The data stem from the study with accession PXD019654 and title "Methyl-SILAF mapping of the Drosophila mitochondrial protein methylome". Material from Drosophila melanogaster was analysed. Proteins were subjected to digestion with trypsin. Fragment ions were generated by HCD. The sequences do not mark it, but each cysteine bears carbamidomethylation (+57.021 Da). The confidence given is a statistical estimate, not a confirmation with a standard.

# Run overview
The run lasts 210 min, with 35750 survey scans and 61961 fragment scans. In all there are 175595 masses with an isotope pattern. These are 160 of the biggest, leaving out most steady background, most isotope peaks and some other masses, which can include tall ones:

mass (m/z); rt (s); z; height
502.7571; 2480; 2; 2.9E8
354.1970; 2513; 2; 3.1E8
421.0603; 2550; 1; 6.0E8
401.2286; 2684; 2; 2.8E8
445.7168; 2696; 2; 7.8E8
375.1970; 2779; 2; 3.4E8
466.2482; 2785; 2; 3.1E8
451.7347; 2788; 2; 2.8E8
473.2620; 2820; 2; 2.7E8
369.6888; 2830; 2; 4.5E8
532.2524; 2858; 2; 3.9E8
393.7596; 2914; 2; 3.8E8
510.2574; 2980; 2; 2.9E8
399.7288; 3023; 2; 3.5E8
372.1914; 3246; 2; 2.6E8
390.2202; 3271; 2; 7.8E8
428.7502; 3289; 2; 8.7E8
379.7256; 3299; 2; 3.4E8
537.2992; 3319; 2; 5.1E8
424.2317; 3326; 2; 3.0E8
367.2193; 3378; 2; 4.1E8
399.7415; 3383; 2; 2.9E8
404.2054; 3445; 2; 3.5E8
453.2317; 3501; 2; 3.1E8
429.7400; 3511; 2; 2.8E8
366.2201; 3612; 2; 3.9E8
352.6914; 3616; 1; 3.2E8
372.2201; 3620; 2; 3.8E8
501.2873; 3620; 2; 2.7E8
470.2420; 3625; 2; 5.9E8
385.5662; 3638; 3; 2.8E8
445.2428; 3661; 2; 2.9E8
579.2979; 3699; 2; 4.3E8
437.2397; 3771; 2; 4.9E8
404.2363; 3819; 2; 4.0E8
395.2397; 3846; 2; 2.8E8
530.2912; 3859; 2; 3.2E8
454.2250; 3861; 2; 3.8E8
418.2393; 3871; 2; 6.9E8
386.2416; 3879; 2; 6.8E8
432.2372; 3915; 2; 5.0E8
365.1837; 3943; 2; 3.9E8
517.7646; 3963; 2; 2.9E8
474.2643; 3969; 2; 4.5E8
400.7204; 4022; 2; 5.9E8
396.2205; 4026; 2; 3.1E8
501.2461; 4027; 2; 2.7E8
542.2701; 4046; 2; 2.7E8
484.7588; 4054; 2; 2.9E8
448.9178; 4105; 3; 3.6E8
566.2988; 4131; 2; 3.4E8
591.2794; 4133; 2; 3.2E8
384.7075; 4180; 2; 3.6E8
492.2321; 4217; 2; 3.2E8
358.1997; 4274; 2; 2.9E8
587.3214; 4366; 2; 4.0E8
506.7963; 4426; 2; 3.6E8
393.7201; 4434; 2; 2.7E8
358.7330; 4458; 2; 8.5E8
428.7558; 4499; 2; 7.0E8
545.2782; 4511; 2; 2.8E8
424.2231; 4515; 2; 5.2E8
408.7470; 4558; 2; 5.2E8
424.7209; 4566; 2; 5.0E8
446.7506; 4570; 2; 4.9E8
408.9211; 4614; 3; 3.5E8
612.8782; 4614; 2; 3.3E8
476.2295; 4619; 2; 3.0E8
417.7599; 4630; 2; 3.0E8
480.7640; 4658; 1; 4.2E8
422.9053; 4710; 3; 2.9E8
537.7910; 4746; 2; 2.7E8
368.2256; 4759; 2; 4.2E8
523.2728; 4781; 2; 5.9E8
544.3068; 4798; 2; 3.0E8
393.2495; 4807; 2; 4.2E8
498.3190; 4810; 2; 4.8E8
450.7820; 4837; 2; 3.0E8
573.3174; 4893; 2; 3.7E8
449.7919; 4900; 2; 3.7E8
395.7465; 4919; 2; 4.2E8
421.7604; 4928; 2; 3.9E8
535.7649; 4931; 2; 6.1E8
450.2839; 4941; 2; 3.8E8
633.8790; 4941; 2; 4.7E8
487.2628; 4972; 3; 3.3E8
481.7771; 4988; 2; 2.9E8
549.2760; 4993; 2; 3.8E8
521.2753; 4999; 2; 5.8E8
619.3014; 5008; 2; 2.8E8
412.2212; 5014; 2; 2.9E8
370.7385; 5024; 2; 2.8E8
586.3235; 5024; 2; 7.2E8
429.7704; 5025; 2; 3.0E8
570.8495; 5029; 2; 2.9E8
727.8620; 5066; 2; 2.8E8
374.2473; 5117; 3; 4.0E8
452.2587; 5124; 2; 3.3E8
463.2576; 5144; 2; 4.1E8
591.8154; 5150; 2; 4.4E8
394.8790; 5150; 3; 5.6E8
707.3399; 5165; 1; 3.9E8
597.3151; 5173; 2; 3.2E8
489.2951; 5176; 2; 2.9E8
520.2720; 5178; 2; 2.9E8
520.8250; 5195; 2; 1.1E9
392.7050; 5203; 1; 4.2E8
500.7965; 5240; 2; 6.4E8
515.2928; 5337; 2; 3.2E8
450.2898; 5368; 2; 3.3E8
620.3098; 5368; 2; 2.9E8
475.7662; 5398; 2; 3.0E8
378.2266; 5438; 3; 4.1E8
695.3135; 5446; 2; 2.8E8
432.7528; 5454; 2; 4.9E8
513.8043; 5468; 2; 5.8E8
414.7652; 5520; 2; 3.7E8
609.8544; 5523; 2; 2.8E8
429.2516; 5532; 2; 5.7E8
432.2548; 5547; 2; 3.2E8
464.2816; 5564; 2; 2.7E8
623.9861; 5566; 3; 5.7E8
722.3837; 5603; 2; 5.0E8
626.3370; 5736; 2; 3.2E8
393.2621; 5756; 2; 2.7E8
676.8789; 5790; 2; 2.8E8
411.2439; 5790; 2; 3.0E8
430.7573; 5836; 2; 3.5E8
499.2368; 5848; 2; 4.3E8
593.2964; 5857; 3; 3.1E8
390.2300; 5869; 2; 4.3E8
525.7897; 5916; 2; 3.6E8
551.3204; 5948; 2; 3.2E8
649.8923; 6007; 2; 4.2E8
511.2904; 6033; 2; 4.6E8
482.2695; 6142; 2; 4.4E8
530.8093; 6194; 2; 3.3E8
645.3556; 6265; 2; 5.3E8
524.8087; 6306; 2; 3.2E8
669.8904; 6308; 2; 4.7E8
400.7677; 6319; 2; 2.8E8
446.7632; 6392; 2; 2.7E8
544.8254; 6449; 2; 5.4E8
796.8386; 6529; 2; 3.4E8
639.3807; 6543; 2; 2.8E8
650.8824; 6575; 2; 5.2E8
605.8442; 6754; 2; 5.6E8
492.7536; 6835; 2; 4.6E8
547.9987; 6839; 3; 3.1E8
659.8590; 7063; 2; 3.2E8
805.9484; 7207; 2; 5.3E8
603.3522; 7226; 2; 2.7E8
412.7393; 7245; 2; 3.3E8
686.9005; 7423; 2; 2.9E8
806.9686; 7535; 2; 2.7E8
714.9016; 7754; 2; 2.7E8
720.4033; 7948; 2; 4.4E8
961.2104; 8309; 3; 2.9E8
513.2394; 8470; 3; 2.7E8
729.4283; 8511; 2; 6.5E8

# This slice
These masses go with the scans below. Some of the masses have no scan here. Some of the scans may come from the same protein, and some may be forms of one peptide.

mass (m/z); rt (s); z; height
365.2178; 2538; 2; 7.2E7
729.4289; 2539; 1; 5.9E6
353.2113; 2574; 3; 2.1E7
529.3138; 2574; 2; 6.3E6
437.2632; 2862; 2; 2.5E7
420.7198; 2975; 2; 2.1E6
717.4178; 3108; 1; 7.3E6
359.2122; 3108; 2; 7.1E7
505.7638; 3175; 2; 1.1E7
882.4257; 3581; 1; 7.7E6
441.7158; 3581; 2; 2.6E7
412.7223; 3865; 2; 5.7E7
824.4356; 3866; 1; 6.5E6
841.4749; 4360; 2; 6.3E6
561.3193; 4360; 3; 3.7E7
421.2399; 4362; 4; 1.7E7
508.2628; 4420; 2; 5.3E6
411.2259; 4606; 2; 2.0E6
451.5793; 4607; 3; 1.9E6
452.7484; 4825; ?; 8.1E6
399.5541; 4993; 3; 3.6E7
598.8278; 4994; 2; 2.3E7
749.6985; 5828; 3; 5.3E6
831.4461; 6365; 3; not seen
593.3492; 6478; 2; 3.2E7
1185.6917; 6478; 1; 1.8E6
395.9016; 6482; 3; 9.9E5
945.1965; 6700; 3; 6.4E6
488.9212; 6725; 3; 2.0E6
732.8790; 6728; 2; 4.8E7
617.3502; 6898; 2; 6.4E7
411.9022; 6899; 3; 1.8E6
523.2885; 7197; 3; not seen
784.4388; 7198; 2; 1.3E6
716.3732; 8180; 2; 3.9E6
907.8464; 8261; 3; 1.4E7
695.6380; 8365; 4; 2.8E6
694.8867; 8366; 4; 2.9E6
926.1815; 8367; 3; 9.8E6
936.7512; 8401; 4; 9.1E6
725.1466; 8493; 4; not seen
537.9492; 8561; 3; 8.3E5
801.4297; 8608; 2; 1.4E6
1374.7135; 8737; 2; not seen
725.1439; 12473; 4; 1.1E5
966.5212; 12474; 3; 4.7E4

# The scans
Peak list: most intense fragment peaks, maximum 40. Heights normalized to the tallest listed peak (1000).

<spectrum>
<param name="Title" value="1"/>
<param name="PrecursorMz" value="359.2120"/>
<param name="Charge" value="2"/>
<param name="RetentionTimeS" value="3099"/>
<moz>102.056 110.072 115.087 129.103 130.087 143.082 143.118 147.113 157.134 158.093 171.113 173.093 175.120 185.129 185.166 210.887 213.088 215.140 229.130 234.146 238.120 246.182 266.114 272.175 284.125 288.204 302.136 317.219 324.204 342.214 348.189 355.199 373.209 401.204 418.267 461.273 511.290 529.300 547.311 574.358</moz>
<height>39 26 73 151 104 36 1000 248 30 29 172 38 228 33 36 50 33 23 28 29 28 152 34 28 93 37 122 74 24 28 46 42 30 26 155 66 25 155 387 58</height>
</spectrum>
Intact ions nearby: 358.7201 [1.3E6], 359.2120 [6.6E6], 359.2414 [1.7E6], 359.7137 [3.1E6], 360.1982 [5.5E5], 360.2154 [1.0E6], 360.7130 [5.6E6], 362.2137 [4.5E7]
Assignments:
147.113 → y1
246.182 → y2
317.219 → y3
418.267 → y4
547.311 → y5
171.113 → b2
401.204 → b4
129.103 → y1-H2O
130.087 → y1-NH3
529.300 → y5-H2O
143.118 → a2
373.209 → a4
173.093 → internal TA
284.125 → internal ETA-H2O
302.136 → internal ETA
102.056 → imm(E)
Candidate: GLETAVK, probability 98%
Source protein: Trifunctional enzyme subunit alpha, mitochondrial (Mtpalpha, Q9V397)

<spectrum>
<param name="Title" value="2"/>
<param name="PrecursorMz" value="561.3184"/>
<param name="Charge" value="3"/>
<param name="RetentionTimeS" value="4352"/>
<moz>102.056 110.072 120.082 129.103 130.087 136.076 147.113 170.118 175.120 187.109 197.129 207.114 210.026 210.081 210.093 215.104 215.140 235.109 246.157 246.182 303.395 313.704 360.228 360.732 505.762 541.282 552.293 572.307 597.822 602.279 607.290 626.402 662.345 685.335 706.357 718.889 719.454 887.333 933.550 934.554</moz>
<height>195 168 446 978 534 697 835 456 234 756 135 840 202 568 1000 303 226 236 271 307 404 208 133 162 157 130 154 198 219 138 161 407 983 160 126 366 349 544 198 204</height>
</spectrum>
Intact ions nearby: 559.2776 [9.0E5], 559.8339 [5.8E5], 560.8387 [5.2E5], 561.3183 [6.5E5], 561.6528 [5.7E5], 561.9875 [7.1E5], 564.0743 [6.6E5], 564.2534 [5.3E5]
Assignments:
147.113 → y1
246.182 → y2
505.762 → b9²⁺
541.282 → b10²⁺
597.822 → b11²⁺
662.345 → b12²⁺
718.889 → b13²⁺
129.103 → y1-H2O
130.087 → y1-NH3
102.056 → imm(E)
Candidate: RGTRPVNNDALEIVK, probability 90%
Source protein: Trifunctional enzyme subunit alpha, mitochondrial (Mtpalpha, Q9V397)

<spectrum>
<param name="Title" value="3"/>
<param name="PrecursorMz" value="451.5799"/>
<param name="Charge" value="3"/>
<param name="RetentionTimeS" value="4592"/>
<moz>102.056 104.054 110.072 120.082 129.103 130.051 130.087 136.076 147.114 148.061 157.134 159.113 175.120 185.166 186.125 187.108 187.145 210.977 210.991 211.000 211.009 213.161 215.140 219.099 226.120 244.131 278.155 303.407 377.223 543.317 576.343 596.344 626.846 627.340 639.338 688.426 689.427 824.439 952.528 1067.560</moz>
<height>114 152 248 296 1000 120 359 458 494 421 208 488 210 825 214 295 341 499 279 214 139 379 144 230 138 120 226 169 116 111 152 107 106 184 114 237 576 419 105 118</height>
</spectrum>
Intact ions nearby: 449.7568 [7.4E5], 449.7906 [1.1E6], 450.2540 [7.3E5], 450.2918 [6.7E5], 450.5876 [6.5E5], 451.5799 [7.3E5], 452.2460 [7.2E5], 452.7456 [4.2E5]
Assignments:
147.114 → y1
278.155 → y2
377.223 → y3
824.439 → y7
952.528 → y8
1067.560 → y9
627.340 → y11²⁺
187.108 → b2
129.103 → y1-H2O
130.087 → y1-NH3
159.113 → a2
104.054 → imm(M)
136.076 → imm(Y)
Candidate: VSVDKGYQVVMK, probability 99%
Source protein: Trifunctional enzyme subunit alpha, mitochondrial (Mtpalpha, Q9V397)

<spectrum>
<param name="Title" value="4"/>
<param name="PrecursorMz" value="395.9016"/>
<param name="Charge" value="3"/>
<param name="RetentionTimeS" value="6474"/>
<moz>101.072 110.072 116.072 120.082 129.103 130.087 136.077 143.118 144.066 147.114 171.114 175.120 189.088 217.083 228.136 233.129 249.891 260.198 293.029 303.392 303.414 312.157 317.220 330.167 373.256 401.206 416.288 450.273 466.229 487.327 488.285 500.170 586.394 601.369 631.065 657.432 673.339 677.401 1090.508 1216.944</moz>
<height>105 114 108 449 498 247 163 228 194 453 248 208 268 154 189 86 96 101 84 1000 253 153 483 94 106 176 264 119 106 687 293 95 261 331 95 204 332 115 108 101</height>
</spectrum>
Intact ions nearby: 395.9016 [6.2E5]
Assignments:
147.114 → y1
260.198 → y2
317.220 → y3
416.288 → y4
487.327 → y5
586.394 → y6
657.432 → y7
217.083 → b2
330.167 → b3
401.206 → b4
129.103 → y1-H2O
130.087 → y1-NH3
312.157 → b3-H2O
189.088 → a2
228.136 → internal AVG
101.072 → imm(Q)
Candidate: DTIAQAVAVGLK, probability 99%
Source protein: Trifunctional enzyme subunit alpha, mitochondrial (Mtpalpha, Q9V397)

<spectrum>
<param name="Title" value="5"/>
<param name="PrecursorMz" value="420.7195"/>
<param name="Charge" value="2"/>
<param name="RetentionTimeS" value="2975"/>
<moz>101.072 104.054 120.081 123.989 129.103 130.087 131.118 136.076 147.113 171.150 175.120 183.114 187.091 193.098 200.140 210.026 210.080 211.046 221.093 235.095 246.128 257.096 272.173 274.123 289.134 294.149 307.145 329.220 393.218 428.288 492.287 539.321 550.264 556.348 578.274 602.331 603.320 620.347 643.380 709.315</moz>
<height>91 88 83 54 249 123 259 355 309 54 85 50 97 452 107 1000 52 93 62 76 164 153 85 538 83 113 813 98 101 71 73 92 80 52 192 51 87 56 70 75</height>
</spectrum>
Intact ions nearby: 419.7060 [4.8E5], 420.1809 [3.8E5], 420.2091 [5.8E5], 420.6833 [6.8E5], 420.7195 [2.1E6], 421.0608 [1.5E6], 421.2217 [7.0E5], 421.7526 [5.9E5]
Assignments:
147.113 → y1
294.149 → y2
393.218 → y3
492.287 → y4
620.347 → y5
221.093 → b2
129.103 → y1-H2O
130.087 → y1-NH3
329.220 → y3-CH4SO
428.288 → y4-CH4SO
556.348 → y5-CH4SO
603.320 → y5-NH3
193.098 → a2
101.072 → imm(Q)
104.054 → imm(M)
136.076 → imm(Y)
Candidate: GYQVVM[+15.9949]K, probability 99%
Source protein: Trifunctional enzyme subunit alpha, mitochondrial (Mtpalpha, Q9V397)

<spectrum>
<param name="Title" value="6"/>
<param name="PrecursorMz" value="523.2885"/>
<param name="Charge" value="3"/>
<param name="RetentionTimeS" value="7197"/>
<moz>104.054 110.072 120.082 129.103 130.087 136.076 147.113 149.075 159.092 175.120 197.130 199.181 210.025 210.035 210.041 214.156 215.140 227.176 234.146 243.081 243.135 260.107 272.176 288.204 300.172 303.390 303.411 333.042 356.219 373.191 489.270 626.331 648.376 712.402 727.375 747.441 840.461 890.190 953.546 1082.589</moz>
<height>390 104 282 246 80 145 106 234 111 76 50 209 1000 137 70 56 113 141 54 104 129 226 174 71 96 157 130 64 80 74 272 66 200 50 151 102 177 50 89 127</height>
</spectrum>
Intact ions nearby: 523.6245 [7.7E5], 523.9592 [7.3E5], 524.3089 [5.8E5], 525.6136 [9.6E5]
Assignments:
147.113 → y1
234.146 → y2
489.270 → y5
626.331 → y6
727.375 → y7
840.461 → y8
953.546 → y9
1082.589 → y10
260.107 → b2
373.191 → b3
129.103 → y1-H2O
130.087 → y1-NH3
243.081 → b2-NH3
356.219 → internal LLE
104.054 → imm(M)
110.072 → imm(H)
Candidate: MQLLEIITHPGTSK, probability 90%
Source protein: Trifunctional enzyme subunit alpha, mitochondrial (Mtpalpha, Q9V397)

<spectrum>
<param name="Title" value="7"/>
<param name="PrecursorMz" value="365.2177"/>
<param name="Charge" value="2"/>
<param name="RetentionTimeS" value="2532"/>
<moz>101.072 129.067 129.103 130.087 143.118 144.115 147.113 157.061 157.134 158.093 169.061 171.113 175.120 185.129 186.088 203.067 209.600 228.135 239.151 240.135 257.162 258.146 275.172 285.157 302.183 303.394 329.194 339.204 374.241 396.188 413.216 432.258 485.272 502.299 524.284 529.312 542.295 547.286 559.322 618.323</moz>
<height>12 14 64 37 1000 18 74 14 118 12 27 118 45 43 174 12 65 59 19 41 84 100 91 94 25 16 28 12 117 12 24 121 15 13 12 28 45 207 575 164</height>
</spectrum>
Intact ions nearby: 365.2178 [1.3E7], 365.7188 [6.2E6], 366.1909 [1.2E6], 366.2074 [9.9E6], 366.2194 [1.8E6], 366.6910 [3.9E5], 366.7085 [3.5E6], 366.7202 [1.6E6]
Assignments:
147.113 → y1
275.172 → y2
374.241 → y3
502.299 → y4
559.322 → y5
171.113 → b2
228.135 → b3
129.103 → y1-H2O
130.087 → y1-NH3
257.162 → y2-H2O
258.146 → y2-NH3
485.272 → y4-NH3
542.295 → y5-NH3
143.118 → a2
158.093 → internal GQ-CO
186.088 → internal GQ
285.157 → internal GQV
413.216 → internal GQVQ
101.072 → imm(Q)
Candidate: GIGQVQK, probability 99%
Source protein: Trifunctional enzyme subunit alpha, mitochondrial (Mtpalpha, Q9V397)

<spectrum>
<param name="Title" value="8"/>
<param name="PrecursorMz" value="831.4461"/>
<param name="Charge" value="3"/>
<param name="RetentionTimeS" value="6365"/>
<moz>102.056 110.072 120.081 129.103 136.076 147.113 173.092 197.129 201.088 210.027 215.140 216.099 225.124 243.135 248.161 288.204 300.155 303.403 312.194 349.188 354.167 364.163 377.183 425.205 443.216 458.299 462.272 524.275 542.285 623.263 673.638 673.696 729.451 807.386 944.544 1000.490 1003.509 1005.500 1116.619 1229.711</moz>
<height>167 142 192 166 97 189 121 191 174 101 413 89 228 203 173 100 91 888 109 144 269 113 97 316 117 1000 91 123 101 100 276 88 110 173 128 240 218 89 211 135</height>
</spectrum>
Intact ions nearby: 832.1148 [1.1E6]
Assignments:
147.113 → y1
248.161 → y2
458.299 → y4
729.451 → y7
944.544 → y9
1229.711 → y12
243.135 → b2
443.216 → b4
542.285 → b5
129.103 → y1-H2O
225.124 → b2-H2O
354.167 → b3-H2O
425.205 → b4-H2O
524.275 → b5-H2O
102.056 → a1
215.140 → a2
173.092 → internal AT
197.129 → internal VP
201.088 → internal EA
216.099 → internal TN
300.155 → internal EAV
312.194 → internal PIT
364.163 → internal PEH
623.263 → internal PEHCV
110.072 → imm(H)
Candidate: ELEAVVPEHCVIATNTSAIPITK, probability 90%
Source protein: Trifunctional enzyme subunit alpha, mitochondrial (Mtpalpha, Q9V397)

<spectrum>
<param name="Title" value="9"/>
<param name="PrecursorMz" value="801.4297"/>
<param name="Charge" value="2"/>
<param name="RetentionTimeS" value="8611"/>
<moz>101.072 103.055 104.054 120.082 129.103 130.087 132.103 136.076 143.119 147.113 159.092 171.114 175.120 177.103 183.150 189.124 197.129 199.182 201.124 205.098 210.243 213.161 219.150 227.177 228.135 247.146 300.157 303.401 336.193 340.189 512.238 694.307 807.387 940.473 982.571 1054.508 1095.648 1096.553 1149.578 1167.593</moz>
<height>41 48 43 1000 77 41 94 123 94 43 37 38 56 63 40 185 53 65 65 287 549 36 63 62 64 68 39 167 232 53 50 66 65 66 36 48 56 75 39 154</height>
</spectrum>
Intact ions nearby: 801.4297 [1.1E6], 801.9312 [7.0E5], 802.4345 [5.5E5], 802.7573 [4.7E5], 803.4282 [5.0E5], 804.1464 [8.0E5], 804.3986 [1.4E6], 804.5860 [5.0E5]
Assignments:
132.103 → y1
189.124 → y2
336.193 → y3
227.177 → b2
940.473 → b9
1096.553 → b11
1167.593 → b12
171.114 → y2-H2O
1149.578 → b12-H2O
199.182 → a2
177.103 → internal FG-CO
205.098 → internal FG
219.150 → internal VF-CO
228.135 → internal VGA
247.146 → internal VF
300.157 → internal LEG
340.189 → internal PLE
512.238 → internal PLEGD
120.082 → imm(F)
Candidate: ILDSPLEGDVGAVFGL, probability 90%
Source protein: Trifunctional enzyme subunit alpha, mitochondrial (Mtpalpha, Q9V397)

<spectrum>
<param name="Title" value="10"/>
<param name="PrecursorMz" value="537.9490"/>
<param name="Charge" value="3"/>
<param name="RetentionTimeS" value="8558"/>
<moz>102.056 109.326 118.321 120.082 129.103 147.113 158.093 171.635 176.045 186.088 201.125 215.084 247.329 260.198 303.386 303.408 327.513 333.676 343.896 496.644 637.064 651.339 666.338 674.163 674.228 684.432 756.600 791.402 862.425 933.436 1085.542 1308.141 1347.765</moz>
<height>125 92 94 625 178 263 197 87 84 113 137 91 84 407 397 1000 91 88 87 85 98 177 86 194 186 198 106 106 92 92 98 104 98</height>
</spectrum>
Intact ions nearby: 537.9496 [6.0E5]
Assignments:
147.113 → y1
260.198 → y2
651.339 → y5
1085.542 → y9
186.088 → b2
791.402 → b7
862.425 → b8
129.103 → y1-H2O
158.093 → a2
102.056 → imm(E)
120.082 → imm(F)
Candidate: NADIIIEAVFEDIK with a sodium ion in place of a proton (+21.982 Da); the site is not settled, probability 90%
Source protein: Trifunctional enzyme subunit alpha, mitochondrial (Mtpalpha, Q9V397)

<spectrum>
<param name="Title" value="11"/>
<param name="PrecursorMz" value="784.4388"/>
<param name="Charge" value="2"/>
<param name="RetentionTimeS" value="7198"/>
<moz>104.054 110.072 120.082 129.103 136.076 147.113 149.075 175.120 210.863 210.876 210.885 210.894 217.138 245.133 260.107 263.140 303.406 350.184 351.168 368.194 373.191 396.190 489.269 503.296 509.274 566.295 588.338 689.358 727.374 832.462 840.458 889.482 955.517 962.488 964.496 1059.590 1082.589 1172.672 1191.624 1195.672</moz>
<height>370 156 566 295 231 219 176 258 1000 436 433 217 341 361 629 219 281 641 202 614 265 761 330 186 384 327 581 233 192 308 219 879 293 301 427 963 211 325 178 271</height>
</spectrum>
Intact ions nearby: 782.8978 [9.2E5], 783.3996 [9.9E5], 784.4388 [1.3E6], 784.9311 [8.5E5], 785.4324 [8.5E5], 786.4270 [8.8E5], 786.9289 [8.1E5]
Same neutral mass as scan 6, in a different charge state and at about the same time. The peaks in common include that scan's b2, b3, y1, y5, y7, y8 and y10.
Assignments:
147.113 → y1
489.269 → y5
727.374 → y7
840.458 → y8
1082.589 → y10
1195.672 → y11
260.107 → b2
373.191 → b3
129.103 → y1-H2O
104.054 → imm(M)
110.072 → imm(H)
Candidate: MQLLEIITHPGTSK, probability 90%
Source protein: Trifunctional enzyme subunit alpha, mitochondrial (Mtpalpha, Q9V397)

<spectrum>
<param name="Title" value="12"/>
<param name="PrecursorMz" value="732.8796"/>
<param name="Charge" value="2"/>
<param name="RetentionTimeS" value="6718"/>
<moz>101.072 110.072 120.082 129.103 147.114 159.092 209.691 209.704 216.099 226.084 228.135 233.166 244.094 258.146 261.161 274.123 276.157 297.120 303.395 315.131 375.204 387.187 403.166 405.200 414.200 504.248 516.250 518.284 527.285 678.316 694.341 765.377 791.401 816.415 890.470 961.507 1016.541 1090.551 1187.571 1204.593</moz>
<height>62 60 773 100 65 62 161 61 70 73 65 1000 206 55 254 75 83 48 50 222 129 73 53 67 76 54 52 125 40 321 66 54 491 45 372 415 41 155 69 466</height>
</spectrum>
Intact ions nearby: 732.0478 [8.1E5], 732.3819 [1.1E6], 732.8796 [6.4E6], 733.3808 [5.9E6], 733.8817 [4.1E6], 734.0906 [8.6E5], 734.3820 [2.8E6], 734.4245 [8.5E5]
Assignments:
147.114 → y1
276.157 → y2
405.200 → y3
518.284 → y4
678.316 → y5
791.401 → y6
890.470 → y7
961.507 → y8
1090.551 → y9
1204.593 → y10
261.161 → b2
375.204 → b3
504.248 → b4
129.103 → y1-H2O
258.146 → y2-H2O
387.187 → y3-H2O
1187.571 → y10-NH3
233.166 → a2
216.099 → internal NE-CO
226.084 → internal NE-H2O
228.135 → internal IN
244.094 → internal NE
274.123 → internal LC
297.120 → internal NEA-H2O
315.131 → internal NEA
403.166 → internal CLE
414.200 → internal NEAV
516.250 → internal LCLE
120.082 → imm(F)
Candidate: FINEAVLCLEEK, probability 99%
Source protein: Trifunctional enzyme subunit alpha, mitochondrial (Mtpalpha, Q9V397)

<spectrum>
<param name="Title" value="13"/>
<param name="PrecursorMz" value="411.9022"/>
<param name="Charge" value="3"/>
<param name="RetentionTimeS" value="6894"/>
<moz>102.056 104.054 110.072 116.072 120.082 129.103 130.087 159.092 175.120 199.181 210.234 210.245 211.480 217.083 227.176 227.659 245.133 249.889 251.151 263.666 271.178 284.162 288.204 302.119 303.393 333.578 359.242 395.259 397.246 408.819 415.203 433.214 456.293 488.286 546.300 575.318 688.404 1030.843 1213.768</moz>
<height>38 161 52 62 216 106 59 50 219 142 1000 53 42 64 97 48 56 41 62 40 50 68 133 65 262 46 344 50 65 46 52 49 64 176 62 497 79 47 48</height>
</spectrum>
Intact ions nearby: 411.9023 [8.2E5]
Assignments:
175.120 → y1
288.204 → y2
359.242 → y3
488.286 → y4
575.318 → y5
688.404 → y6
227.176 → b2
546.300 → b5
271.178 → y2-NH3
397.246 → b4-H2O
199.181 → a2
217.083 → internal SE
245.133 → internal ML
433.214 → internal LSTM
102.056 → imm(E)
104.054 → imm(M)
Candidate: ILSTMLSEAIR, probability 99%
Source protein: Trifunctional enzyme subunit alpha, mitochondrial (Mtpalpha, Q9V397)

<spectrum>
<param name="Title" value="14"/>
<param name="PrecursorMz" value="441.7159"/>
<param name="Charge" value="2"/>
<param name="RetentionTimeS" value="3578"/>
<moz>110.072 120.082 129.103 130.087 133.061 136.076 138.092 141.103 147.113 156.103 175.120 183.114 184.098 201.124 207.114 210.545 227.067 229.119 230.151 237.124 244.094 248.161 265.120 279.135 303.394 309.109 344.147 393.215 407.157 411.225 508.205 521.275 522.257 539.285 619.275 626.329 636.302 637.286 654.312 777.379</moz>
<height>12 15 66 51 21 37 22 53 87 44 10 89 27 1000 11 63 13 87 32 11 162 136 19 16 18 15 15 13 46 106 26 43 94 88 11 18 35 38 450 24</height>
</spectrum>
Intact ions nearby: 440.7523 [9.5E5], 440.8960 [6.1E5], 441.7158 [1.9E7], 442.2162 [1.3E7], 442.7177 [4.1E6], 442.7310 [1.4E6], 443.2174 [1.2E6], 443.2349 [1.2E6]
Assignments:
147.113 → y1
248.161 → y2
411.225 → y3
539.285 → y4
654.312 → y5
229.119 → b2
344.147 → b3
129.103 → y1-H2O
130.087 → y1-NH3
230.151 → y2-H2O
393.215 → y3-H2O
521.275 → y4-H2O
522.257 → y4-NH3
636.302 → y5-H2O
637.286 → y5-NH3
201.124 → a2
237.124 → internal YT-CO
244.094 → internal DQ
265.120 → internal YT
407.157 → internal DQY
508.205 → internal DQYT
136.076 → imm(Y)
Candidate: DLDQYTK, probability 99%
Source protein: Trifunctional enzyme subunit alpha, mitochondrial (Mtpalpha, Q9V397)

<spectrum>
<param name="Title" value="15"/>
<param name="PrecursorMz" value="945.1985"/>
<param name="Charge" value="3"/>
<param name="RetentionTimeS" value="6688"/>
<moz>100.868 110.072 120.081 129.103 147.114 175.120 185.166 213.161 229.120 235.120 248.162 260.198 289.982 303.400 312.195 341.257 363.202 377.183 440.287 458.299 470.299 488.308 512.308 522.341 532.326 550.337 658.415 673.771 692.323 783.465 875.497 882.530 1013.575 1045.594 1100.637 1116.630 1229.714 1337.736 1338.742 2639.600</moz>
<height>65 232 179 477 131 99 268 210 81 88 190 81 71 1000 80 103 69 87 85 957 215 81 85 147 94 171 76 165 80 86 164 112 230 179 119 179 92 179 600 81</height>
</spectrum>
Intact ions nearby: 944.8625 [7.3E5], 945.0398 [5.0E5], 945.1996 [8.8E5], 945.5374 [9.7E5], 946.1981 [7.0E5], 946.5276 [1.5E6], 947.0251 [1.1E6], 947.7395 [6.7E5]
Assignments:
147.114 → y1
248.162 → y2
458.299 → y4
1045.594 → y10
1116.630 → y11
1229.714 → y12
213.161 → b2
341.257 → b3
470.299 → b4
783.465 → b7
882.530 → b8
129.103 → y1-H2O
440.287 → y4-H2O
185.166 → a2
312.195 → internal PIT
110.072 → imm(H)
Candidate: VIKELEAVVPEHCVIATNTSAIPITK via the M+1 peak, probability 90%
Source protein: Trifunctional enzyme subunit alpha, mitochondrial (Mtpalpha, Q9V397)

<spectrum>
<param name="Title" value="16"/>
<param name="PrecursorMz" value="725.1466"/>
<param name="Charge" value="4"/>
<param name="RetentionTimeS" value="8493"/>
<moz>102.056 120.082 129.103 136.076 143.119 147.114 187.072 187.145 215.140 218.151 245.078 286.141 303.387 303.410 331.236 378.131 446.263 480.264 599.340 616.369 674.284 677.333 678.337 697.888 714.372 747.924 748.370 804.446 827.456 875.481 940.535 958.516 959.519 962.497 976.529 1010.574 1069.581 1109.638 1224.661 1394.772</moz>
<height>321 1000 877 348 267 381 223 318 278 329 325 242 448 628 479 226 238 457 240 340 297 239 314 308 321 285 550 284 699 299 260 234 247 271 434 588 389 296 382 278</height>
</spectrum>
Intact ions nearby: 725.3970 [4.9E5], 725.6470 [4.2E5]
Assignments:
147.114 → y1
218.151 → y2
331.236 → y3
446.263 → y4
616.369 → y6
1010.574 → y10
1109.638 → y11
1224.661 → y12
1394.772 → y14
697.888 → y14²⁺
480.264 → b4
804.446 → b8
875.481 → b9
976.529 → b10
129.103 → y1-H2O
599.340 → y6-NH3
958.516 → b10-H2O
187.072 → internal AD
187.145 → internal TL-CO
215.140 → internal TL
245.078 → internal DE
286.141 → internal EVG
102.056 → imm(E)
120.082 → imm(F)
959.519 → b10-H2O+i
Candidate: KFGFPVGAATLADEVGIDVGSHIAVDLAK, probability 90%
Source protein: Trifunctional enzyme subunit alpha, mitochondrial (Mtpalpha, Q9V397)

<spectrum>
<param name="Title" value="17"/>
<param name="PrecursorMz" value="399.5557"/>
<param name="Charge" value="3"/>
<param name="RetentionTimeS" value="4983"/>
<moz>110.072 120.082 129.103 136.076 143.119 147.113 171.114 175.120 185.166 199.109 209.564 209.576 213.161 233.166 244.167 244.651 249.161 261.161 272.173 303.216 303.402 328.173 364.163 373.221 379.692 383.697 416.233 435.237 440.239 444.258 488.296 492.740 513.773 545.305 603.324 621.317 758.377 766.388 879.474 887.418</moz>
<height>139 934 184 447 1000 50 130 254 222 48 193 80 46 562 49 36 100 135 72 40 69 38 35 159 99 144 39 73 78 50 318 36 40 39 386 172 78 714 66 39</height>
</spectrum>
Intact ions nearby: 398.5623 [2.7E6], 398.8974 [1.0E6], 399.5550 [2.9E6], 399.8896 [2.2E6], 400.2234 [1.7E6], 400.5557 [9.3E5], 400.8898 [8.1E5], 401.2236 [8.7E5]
Assignments:
175.120 → y1
303.216 → y2
488.296 → y4
244.651 → y4²⁺
603.324 → y5
383.697 → y6²⁺
879.474 → y7
440.239 → y7²⁺
513.773 → y8²⁺
171.114 → b2
766.388 → b7
143.119 → a2
233.166 → internal IF-CO
261.161 → internal IF
120.082 → imm(F)
136.076 → imm(Y)
Candidate: GIFLYDGQKR, probability 99%
Source protein: Trifunctional enzyme subunit alpha, mitochondrial (Mtpalpha, Q9V397)
Likely also present: LVPEHWYPR/3 at m/z 399.55, with b2 213.161, y2 272.173, y3 435.237, y4 621.317, y5 758.377, y6 887.418

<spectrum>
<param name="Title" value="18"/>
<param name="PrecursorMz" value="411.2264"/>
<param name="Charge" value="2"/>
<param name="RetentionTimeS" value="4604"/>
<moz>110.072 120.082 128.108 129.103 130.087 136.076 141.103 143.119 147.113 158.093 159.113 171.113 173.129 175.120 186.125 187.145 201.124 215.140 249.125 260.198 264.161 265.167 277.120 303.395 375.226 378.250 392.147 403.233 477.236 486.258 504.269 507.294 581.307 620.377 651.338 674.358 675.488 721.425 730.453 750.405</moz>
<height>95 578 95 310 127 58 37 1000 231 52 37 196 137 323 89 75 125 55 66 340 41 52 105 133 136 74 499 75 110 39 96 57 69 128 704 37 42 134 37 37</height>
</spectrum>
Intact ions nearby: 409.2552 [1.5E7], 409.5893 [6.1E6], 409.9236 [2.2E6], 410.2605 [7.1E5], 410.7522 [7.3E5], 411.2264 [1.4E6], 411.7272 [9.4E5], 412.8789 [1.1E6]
Against scan 10, the neutral mass is about 790.39 Da lighter. Recurring here: that scan's y1, y2 and y5.
Assignments:
147.113 → y1
260.198 → y2
375.226 → y3
504.269 → y4
651.338 → y5
750.405 → y6
171.113 → b2
129.103 → y1-H2O
130.087 → y1-NH3
486.258 → y4-H2O
143.119 → a2
249.125 → internal FE-CO
277.120 → internal FE
392.147 → internal FED
120.082 → imm(F)
Candidate: AVFEDIK, probability 99%
Source protein: Trifunctional enzyme subunit alpha, mitochondrial (Mtpalpha, Q9V397)

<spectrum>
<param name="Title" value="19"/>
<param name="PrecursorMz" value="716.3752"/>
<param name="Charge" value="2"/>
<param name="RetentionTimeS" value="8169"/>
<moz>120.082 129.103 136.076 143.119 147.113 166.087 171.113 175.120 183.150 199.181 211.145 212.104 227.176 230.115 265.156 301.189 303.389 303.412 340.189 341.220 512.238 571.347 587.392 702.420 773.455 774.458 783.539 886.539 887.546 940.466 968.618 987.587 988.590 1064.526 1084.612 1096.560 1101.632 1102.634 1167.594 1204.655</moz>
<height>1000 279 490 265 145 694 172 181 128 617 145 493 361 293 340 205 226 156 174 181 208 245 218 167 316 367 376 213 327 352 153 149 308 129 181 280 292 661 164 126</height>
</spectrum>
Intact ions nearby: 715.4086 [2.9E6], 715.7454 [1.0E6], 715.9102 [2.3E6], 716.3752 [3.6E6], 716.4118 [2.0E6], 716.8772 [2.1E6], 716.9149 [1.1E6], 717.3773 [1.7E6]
Compared with scan 9, the neutral mass is about 170.11 Da lighter. Shared peaks include that scan's b2, b9, b11 and b12. Moved by the same mass: scan 9's y3 to 166.087 (y1 here).
Assignments:
166.087 → y1
265.156 → y2
227.176 → b2
940.466 → b9
1096.560 → b11
1167.594 → b12
199.181 → a2
340.189 → internal PLE
512.238 → internal PLEGD
120.082 → imm(F)
Candidate: ILDSPLEGDVGAVF, probability 85%
Source protein: Trifunctional enzyme subunit alpha, mitochondrial (Mtpalpha, Q9V397)

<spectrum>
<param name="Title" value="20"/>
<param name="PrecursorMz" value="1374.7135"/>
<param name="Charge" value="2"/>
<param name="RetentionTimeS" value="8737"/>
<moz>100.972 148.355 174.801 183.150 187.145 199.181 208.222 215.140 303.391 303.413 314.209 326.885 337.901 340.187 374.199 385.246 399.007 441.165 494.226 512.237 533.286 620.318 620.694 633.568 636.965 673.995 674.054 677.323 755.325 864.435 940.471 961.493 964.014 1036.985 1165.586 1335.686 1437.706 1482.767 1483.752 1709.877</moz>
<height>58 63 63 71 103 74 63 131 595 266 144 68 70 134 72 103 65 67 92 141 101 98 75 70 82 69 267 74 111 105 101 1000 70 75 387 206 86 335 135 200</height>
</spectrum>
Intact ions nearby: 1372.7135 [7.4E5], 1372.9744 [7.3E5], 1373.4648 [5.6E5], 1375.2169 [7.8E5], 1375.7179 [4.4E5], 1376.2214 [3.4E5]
Against scan 9, this peptide measures about 1146.57 Da heavier. The peaks in common include that scan's b9. Moved by the same mass: scan 9's y2 to 1335.686 (y13 here), y3 to 1482.767 (y14 here).
Assignments:
533.286 → y5
620.318 → y6
864.435 → y8
961.493 → y9
1165.586 → y11
1335.686 → y13
1482.767 → y14
1709.877 → y17
940.471 → b9
199.181 → a2
314.209 → a3
340.187 → internal PLE
512.237 → internal PLEGD
Candidate: ILDSPLEGDVGAVFGLGFPPFSGGPFR, probability 90%
Source protein: Trifunctional enzyme subunit alpha, mitochondrial (Mtpalpha, Q9V397)

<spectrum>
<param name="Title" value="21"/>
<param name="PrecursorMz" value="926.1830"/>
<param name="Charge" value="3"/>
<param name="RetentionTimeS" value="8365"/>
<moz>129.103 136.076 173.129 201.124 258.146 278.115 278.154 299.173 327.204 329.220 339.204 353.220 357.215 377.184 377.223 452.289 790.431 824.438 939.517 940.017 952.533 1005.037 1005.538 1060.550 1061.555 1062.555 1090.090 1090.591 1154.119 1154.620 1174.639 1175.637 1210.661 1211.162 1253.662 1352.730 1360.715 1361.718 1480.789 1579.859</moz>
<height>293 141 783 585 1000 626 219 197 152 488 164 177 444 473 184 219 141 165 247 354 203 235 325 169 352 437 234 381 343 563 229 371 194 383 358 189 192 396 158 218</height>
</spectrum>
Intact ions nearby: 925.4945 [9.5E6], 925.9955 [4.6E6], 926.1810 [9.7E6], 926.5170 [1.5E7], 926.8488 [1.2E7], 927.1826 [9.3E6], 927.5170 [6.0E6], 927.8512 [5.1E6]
Relative to scan 3, the neutral mass is about 1423.81 Da heavier. Shared peaks include scan 3's y2, y3, y7 and y8.
Assignments:
278.154 → y2
377.223 → y3
824.438 → y7
952.533 → y8
1253.662 → y11
1352.730 → y12
1480.789 → y13
1579.859 → y14
790.431 → y14²⁺
939.517 → y18²⁺
1005.037 → y19²⁺
1090.090 → y21²⁺
1154.119 → y23²⁺
1210.661 → y24²⁺
201.124 → b2
258.146 → b3
357.215 → b4
129.103 → y1-H2O
339.204 → b4-H2O
452.289 → b5-H2O
173.129 → a2
329.220 → a4
299.173 → internal LGAG
327.204 → internal VQV
136.076 → imm(Y)
940.017 → y18²⁺+i
1005.538 → y19²⁺+i
1090.591 → y21²⁺+i
1154.620 → y23²⁺+i
1211.162 → y24²⁺+i
Candidate: TVGVLGAGLMGAGIVQVSVDKGYQVVMK, probability 99%
Source protein: Trifunctional enzyme subunit alpha, mitochondrial (Mtpalpha, Q9V397)

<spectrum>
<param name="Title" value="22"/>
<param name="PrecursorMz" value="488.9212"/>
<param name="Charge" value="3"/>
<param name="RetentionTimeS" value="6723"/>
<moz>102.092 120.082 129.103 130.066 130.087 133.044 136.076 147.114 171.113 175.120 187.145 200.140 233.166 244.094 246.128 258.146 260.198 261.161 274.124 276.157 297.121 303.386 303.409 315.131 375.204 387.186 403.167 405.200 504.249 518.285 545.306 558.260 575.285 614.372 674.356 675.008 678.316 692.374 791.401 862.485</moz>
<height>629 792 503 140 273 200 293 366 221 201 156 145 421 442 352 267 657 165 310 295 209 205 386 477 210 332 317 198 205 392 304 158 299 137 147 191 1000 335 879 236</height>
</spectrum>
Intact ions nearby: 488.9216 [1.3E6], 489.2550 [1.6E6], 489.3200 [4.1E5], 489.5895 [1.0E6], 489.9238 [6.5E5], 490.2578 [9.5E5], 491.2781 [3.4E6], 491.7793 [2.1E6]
The same neutral mass as scan 12, at another charge and at about the same time. Recurring here: that scan's b3, b4, y1, y2, y3, y4, y5 and y6.
Assignments:
147.114 → y1
276.157 → y2
405.200 → y3
518.285 → y4
678.316 → y5
791.401 → y6
261.161 → b2
375.204 → b3
504.249 → b4
575.285 → b5
674.356 → b6
129.103 → y1-H2O
130.087 → y1-NH3
258.146 → y2-H2O
387.186 → y3-H2O
558.260 → b5-NH3
233.166 → a2
171.113 → internal AV
244.094 → internal NE
246.128 → internal LC-CO
274.124 → internal LC
297.121 → internal NEA-H2O
315.131 → internal NEA
403.167 → internal CLE
120.082 → imm(F)
133.044 → imm(C(cam))
Candidate: FINEAVLCLEEK, probability 99%
Source protein: Trifunctional enzyme subunit alpha, mitochondrial (Mtpalpha, Q9V397)

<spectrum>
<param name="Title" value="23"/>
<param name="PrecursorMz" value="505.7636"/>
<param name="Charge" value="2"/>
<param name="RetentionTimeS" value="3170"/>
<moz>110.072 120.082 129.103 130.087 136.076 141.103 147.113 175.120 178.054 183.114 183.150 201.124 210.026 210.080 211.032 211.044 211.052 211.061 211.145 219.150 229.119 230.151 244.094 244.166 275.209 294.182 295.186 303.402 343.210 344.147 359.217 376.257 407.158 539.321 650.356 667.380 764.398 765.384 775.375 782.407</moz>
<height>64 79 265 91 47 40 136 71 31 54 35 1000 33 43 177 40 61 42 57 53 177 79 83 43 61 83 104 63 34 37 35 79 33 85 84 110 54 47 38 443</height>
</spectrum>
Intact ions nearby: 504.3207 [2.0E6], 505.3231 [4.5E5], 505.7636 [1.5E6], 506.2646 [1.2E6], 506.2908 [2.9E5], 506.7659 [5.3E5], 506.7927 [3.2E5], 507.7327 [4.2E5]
Compared with scan 14, this peptide measures about 128.10 Da heavier. The peaks in common include that scan's b2, b3 and y1. Shifted by that mass: scan 14's y2 to 376.257 (y3 here), y3 to 539.321 (y4 here), y4 to 667.380 (y5 here), y5 to 782.407 (y6 here).
Assignments:
147.113 → y1
275.209 → y2
376.257 → y3
539.321 → y4
667.380 → y5
782.407 → y6
229.119 → b2
344.147 → b3
129.103 → y1-H2O
130.087 → y1-NH3
650.356 → y5-NH3
764.398 → y6-H2O
765.384 → y6-NH3
201.124 → a2
230.151 → internal TK
244.094 → internal DQ
407.158 → internal DQY
136.076 → imm(Y)
Candidate: DLDQYTKK, probability 99%
Source protein: Trifunctional enzyme subunit alpha, mitochondrial (Mtpalpha, Q9V397)

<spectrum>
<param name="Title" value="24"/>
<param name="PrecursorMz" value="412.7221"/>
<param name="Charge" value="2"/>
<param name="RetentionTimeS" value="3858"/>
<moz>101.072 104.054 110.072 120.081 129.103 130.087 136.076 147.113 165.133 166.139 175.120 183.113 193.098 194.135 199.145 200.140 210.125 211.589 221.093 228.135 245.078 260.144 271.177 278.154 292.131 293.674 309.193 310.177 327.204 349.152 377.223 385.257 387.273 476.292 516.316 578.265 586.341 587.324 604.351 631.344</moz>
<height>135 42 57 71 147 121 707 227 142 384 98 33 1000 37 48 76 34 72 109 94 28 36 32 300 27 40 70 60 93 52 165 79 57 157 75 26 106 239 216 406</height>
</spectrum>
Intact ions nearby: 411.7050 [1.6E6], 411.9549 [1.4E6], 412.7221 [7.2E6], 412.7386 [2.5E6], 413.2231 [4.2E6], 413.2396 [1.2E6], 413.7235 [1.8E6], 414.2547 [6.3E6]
Relative to scan 5, this peptide measures about 15.99 Da lighter. The peaks in common include that scan's b2 and y1. Moved by the same mass: scan 5's y2 to 278.154, y3 to 377.223, y4 to 476.292, y5 to 604.351.
Assignments:
147.113 → y1
278.154 → y2
377.223 → y3
476.292 → y4
604.351 → y5
221.093 → b2
349.152 → b3
129.103 → y1-H2O
130.087 → y1-NH3
260.144 → y2-H2O
587.324 → y5-NH3
193.098 → a2
199.145 → internal VV
200.140 → internal QV-CO
228.135 → internal QV
292.131 → internal YQ
327.204 → internal QVV
101.072 → imm(Q)
104.054 → imm(M)
136.076 → imm(Y)
Candidate: GYQVVMK, probability 99%
Source protein: Trifunctional enzyme subunit alpha, mitochondrial (Mtpalpha, Q9V397)

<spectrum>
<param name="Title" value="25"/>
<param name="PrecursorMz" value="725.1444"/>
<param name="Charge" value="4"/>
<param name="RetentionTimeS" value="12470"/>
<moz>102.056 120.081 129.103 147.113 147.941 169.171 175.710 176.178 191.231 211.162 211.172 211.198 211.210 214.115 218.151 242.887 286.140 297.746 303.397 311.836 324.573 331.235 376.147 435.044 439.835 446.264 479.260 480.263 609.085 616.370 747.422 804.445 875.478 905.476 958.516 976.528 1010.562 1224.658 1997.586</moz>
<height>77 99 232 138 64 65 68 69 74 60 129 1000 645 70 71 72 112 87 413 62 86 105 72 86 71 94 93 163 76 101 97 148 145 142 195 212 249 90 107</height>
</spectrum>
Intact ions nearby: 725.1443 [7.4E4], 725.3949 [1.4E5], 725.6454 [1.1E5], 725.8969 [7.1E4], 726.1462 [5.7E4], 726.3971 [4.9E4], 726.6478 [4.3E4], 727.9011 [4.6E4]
Same precursor as scan 16, but 66 min later. Shared peaks include that scan's b10, y1, y2, y3, y4, y6, y10 and y12.
Assignments:
147.113 → y1
218.151 → y2
331.235 → y3
446.264 → y4
616.370 → y6
1010.562 → y10
1224.658 → y12
747.422 → y15²⁺
480.263 → b4
804.445 → b8
875.478 → b9
976.528 → b10
129.103 → y1-H2O
958.516 → b10-H2O
286.140 → internal EVG
102.056 → imm(E)
120.081 → imm(F)
Candidate: KFGFPVGAATLADEVGIDVGSHIAVDLAK, probability 90%
Source protein: Trifunctional enzyme subunit alpha, mitochondrial (Mtpalpha, Q9V397)

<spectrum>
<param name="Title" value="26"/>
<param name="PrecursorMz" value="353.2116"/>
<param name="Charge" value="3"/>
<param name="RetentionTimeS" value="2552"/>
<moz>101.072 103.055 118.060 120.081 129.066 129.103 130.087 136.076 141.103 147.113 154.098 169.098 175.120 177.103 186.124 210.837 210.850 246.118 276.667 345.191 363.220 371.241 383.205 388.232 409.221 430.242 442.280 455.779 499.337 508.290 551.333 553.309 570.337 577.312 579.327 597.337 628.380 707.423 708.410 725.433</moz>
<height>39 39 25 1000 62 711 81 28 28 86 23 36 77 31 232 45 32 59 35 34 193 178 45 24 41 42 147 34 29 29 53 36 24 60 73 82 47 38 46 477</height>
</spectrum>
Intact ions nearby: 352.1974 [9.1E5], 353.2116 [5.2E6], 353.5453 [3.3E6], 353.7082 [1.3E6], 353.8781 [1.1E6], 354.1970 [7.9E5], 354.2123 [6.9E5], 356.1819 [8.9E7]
Assignments:
147.113 → y1
499.337 → y4
628.380 → y5
725.433 → y6
363.220 → y6²⁺
455.779 → y8²⁺
430.242 → b4
129.103 → y1-H2O
130.087 → y1-NH3
707.423 → y6-H2O
708.410 → y6-NH3
177.103 → a2
186.124 → internal GK
383.205 → internal PER
579.327 → internal PERPV
120.081 → imm(F)
Candidate: FGKPERPVK, probability 99%
Source protein: Trifunctional enzyme subunit alpha, mitochondrial (Mtpalpha, Q9V397)

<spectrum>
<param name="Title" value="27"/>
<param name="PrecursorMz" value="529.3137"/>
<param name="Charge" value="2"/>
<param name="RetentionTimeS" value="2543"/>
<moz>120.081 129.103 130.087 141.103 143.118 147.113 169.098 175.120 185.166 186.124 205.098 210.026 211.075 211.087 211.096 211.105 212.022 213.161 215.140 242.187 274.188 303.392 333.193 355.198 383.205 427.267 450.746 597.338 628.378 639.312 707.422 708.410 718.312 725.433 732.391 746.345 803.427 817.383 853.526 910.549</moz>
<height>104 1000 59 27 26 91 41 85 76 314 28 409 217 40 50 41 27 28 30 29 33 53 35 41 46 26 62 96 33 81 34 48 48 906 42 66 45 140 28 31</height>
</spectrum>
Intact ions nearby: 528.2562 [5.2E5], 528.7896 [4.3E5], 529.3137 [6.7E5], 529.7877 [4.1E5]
The same neutral mass as scan 26, in a different charge state and at about the same time. The peaks in common include that scan's y1, y5 and y6.
Assignments:
147.113 → y1
628.378 → y5
725.433 → y6
853.526 → y7
427.267 → y7²⁺
910.549 → y8
205.098 → b2
333.193 → b3
129.103 → y1-H2O
130.087 → y1-NH3
707.422 → y6-H2O
708.410 → y6-NH3
355.198 → internal KPE
383.205 → internal PER
120.081 → imm(F)
Candidate: FGKPERPVK, probability 99%
Source protein: Trifunctional enzyme subunit alpha, mitochondrial (Mtpalpha, Q9V397)

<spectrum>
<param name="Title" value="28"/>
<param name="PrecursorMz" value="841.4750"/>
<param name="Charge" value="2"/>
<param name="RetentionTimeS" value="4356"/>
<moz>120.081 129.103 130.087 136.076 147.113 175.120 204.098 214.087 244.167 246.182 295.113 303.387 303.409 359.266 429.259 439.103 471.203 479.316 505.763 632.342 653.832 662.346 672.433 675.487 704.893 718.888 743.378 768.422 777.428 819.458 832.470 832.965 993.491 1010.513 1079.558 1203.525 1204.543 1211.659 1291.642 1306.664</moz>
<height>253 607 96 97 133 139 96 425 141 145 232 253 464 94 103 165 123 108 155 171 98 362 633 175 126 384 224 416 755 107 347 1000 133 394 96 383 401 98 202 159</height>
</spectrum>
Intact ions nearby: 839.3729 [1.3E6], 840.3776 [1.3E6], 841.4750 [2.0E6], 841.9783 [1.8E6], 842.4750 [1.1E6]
The same neutral mass as scan 2, in a different charge state and at about the same time. Shared peaks include that scan's b9²⁺, b12²⁺, b13²⁺, y1 and y2.
Assignments:
147.113 → y1
246.182 → y2
359.266 → y3
672.433 → y6
1211.659 → y11
1010.513 → b9
505.763 → b9²⁺
662.346 → b12²⁺
718.888 → b13²⁺
768.422 → b14²⁺
129.103 → y1-H2O
130.087 → y1-NH3
993.491 → b9-NH3
1306.664 → b12-NH3
653.832 → b12-NH3²⁺
832.470 → p-H2O²⁺
832.965 → p-NH3²⁺
Candidate: RGTRPVNNDALEIVK, probability 90%
Source protein: Trifunctional enzyme subunit alpha, mitochondrial (Mtpalpha, Q9V397)

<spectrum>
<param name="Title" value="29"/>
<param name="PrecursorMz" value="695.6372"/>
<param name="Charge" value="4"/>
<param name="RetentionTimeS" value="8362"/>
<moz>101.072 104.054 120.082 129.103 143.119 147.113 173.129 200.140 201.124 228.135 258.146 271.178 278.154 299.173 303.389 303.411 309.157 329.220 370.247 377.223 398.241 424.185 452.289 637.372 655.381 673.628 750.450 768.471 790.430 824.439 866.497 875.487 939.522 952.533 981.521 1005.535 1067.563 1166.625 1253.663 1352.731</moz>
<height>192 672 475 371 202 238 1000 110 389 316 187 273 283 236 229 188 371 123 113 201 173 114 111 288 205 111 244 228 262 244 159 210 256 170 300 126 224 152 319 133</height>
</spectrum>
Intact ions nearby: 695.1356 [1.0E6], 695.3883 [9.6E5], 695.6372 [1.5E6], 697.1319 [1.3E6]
Assignments:
147.113 → y1
278.154 → y2
377.223 → y3
824.439 → y7
952.533 → y8
1067.563 → y9
1166.625 → y10
1253.663 → y11
1352.731 → y12
790.430 → y14²⁺
875.487 → y16²⁺
939.522 → y18²⁺
201.124 → b2
258.146 → b3
655.381 → b8
768.471 → b9
129.103 → y1-H2O
452.289 → b5-H2O
637.372 → b8-H2O
750.450 → b9-H2O
173.129 → a2
200.140 → internal VQ-CO
228.135 → internal VQ
299.173 → internal LGAG
398.241 → internal GIVQ
101.072 → imm(Q)
104.054 → imm(M)
Candidate: TVGVLGAGLMGAGIVQVSVDKGYQVVMK via the M+3 peak, probability 99%
Source protein: Trifunctional enzyme subunit alpha, mitochondrial (Mtpalpha, Q9V397)

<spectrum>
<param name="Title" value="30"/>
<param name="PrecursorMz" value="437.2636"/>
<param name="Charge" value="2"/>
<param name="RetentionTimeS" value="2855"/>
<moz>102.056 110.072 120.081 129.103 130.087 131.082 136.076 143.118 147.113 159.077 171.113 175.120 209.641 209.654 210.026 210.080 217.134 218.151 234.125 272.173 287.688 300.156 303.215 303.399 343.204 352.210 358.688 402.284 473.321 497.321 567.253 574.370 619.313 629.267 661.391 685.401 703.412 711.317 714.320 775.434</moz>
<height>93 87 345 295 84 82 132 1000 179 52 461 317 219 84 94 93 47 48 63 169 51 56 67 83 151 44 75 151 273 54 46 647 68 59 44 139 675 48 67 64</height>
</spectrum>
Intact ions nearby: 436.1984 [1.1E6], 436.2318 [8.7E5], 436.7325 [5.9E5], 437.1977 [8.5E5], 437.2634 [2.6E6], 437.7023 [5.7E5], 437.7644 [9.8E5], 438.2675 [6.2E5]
Relative to scan 1, this peptide measures about 156.10 Da heavier. Recurring here: that scan's b2. Moved by the same mass: that scan's y1 to 303.215 (y2 here), y2 to 402.284 (y3 here), y3 to 473.321 (y4 here), y4 to 574.370 (y5 here), y5 to 703.412 (y6 here).
Assignments:
175.120 → y1
303.215 → y2
402.284 → y3
473.321 → y4
574.370 → y5
287.688 → y5²⁺
703.412 → y6
352.210 → y6²⁺
171.113 → b2
300.156 → b3
685.401 → y6-H2O
343.204 → y6-H2O²⁺
143.118 → a2
102.056 → imm(E)
Candidate: GLETAVKR, probability 99%
Source protein: Trifunctional enzyme subunit alpha, mitochondrial (Mtpalpha, Q9V397)

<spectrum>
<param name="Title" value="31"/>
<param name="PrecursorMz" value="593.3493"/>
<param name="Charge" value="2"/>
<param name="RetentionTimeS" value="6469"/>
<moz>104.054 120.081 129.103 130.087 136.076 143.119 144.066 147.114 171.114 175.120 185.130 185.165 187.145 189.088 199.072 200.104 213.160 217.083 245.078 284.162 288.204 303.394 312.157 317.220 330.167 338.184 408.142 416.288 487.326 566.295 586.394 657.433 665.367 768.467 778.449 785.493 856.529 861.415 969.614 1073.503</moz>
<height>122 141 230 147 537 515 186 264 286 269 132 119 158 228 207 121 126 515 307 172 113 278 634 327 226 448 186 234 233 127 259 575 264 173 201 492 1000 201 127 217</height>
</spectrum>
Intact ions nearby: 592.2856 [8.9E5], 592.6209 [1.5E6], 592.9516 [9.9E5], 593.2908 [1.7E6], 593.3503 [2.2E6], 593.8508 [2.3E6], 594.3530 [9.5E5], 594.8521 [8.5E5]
Same neutral mass as scan 4, in a different charge state and at about the same time. Shared peaks include scan 4's b2, b3, y1, y3, y4, y5, y6 and y7.
Assignments:
147.114 → y1
317.220 → y3
416.288 → y4
487.326 → y5
586.394 → y6
657.433 → y7
785.493 → y8
856.529 → y9
969.614 → y10
217.083 → b2
330.167 → b3
129.103 → y1-H2O
130.087 → y1-NH3
768.467 → y8-NH3
199.072 → b2-H2O
312.157 → b3-H2O
189.088 → a2
143.119 → internal AV-CO
171.114 → internal AV
185.130 → internal IA
200.104 → internal AQ
Candidate: DTIAQAVAVGLK, probability 99%
Source protein: Trifunctional enzyme subunit alpha, mitochondrial (Mtpalpha, Q9V397)

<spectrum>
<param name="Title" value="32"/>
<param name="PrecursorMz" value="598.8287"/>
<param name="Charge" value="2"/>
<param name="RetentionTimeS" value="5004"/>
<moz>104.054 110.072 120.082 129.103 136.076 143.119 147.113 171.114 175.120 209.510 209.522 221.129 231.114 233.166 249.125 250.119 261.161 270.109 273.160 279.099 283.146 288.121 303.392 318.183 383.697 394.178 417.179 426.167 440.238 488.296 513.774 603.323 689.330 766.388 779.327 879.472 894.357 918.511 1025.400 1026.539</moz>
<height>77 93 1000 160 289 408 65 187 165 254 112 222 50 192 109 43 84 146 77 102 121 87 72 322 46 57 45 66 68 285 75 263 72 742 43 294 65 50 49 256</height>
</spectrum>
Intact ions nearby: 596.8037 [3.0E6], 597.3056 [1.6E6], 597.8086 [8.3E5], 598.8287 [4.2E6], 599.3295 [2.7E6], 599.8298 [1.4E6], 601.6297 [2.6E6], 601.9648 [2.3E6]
Same neutral mass as scan 17, at another charge and at about the same time. Recurring here: that scan's b2, y1, y4, y5, y6²⁺, y7, y7²⁺ and y8²⁺.
Assignments:
175.120 → y1
488.296 → y4
603.323 → y5
383.697 → y6²⁺
879.472 → y7
440.238 → y7²⁺
1026.539 → y8
513.774 → y8²⁺
171.114 → b2
318.183 → b3
143.119 → a2
233.166 → internal IF-CO
261.161 → internal IF
279.099 → internal YD
120.082 → imm(F)
136.076 → imm(Y)
Candidate: GIFLYDGQKR, probability 99%
Source protein: Trifunctional enzyme subunit alpha, mitochondrial (Mtpalpha, Q9V397)

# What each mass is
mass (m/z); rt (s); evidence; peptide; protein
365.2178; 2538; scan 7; GIGQVQK; Mtpalpha
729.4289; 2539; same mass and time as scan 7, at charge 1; GIGQVQK; Mtpalpha
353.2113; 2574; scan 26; FGKPERPVK; Mtpalpha
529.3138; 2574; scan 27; FGKPERPVK; Mtpalpha
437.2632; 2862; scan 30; GLETAVKR; Mtpalpha
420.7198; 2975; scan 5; GYQVVM[+15.9949]K; Mtpalpha
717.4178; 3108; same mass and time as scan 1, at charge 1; GLETAVK; Mtpalpha
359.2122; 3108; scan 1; GLETAVK; Mtpalpha
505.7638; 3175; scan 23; DLDQYTKK; Mtpalpha
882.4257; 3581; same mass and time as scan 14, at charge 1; DLDQYTK; Mtpalpha
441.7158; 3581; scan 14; DLDQYTK; Mtpalpha
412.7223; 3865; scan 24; GYQVVMK; Mtpalpha
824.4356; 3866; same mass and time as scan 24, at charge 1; GYQVVMK; Mtpalpha
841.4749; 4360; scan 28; RGTRPVNNDALEIVK; Mtpalpha
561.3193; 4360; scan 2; RGTRPVNNDALEIVK; Mtpalpha
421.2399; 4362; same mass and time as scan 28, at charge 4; RGTRPVNNDALEIVK; Mtpalpha
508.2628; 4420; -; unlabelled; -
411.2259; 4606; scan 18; AVFEDIK; Mtpalpha
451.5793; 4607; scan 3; VSVDKGYQVVMK; Mtpalpha
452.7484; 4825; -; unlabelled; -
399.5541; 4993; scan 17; GIFLYDGQKR; Mtpalpha
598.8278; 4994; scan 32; GIFLYDGQKR; Mtpalpha
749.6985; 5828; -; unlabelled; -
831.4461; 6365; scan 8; ELEAVVPEHCVIATNTSAIPITK; Mtpalpha
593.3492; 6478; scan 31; DTIAQAVAVGLK; Mtpalpha
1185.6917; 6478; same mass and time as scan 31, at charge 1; DTIAQAVAVGLK; Mtpalpha
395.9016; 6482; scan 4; DTIAQAVAVGLK; Mtpalpha
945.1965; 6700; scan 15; VIKELEAVVPEHCVIATNTSAIPITK via the M+1 peak; Mtpalpha
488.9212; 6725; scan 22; FINEAVLCLEEK; Mtpalpha
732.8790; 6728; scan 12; FINEAVLCLEEK; Mtpalpha
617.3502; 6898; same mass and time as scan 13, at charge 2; ILSTMLSEAIR; Mtpalpha
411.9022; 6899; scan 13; ILSTMLSEAIR; Mtpalpha
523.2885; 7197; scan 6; MQLLEIITHPGTSK; Mtpalpha
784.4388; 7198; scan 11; MQLLEIITHPGTSK; Mtpalpha
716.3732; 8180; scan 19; ILDSPLEGDVGAVF; Mtpalpha
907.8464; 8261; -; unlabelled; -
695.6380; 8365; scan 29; TVGVLGAGLMGAGIVQVSVDKGYQVVMK via the M+3 peak; Mtpalpha
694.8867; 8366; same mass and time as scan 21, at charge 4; TVGVLGAGLMGAGIVQVSVDKGYQVVMK; Mtpalpha
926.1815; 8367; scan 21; TVGVLGAGLMGAGIVQVSVDKGYQVVMK; Mtpalpha
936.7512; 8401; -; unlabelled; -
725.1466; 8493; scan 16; KFGFPVGAATLADEVGIDVGSHIAVDLAK; Mtpalpha
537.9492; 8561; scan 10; NADIIIEAVFEDIK with a sodium ion in place of a proton (+21.982 Da) (unlocalised); Mtpalpha
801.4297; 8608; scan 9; ILDSPLEGDVGAVFGL; Mtpalpha
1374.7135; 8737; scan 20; ILDSPLEGDVGAVFGLGFPPFSGGPFR; Mtpalpha
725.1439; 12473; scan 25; KFGFPVGAATLADEVGIDVGSHIAVDLAK; Mtpalpha
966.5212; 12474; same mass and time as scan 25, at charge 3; KFGFPVGAATLADEVGIDVGSHIAVDLAK; Mtpalpha

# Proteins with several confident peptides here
- Scans 1, 2, 3, 4, 5, 6, 7, 8, 9, 10, 11, 12, 13, 14, 15, 16, 17, 18, 19, 20, 21, 22, 23, 24, 25, 26, 27, 28, 29, 30, 31 and 32: 23 peptides of Trifunctional enzyme subunit alpha, mitochondrial (Mtpalpha, Q9V397). These scans cover residues 366-402, 412-426, 452-465, 470-495, 518-543, 562-572, 582-617, 647-670 and 694-732 of its 783 residues.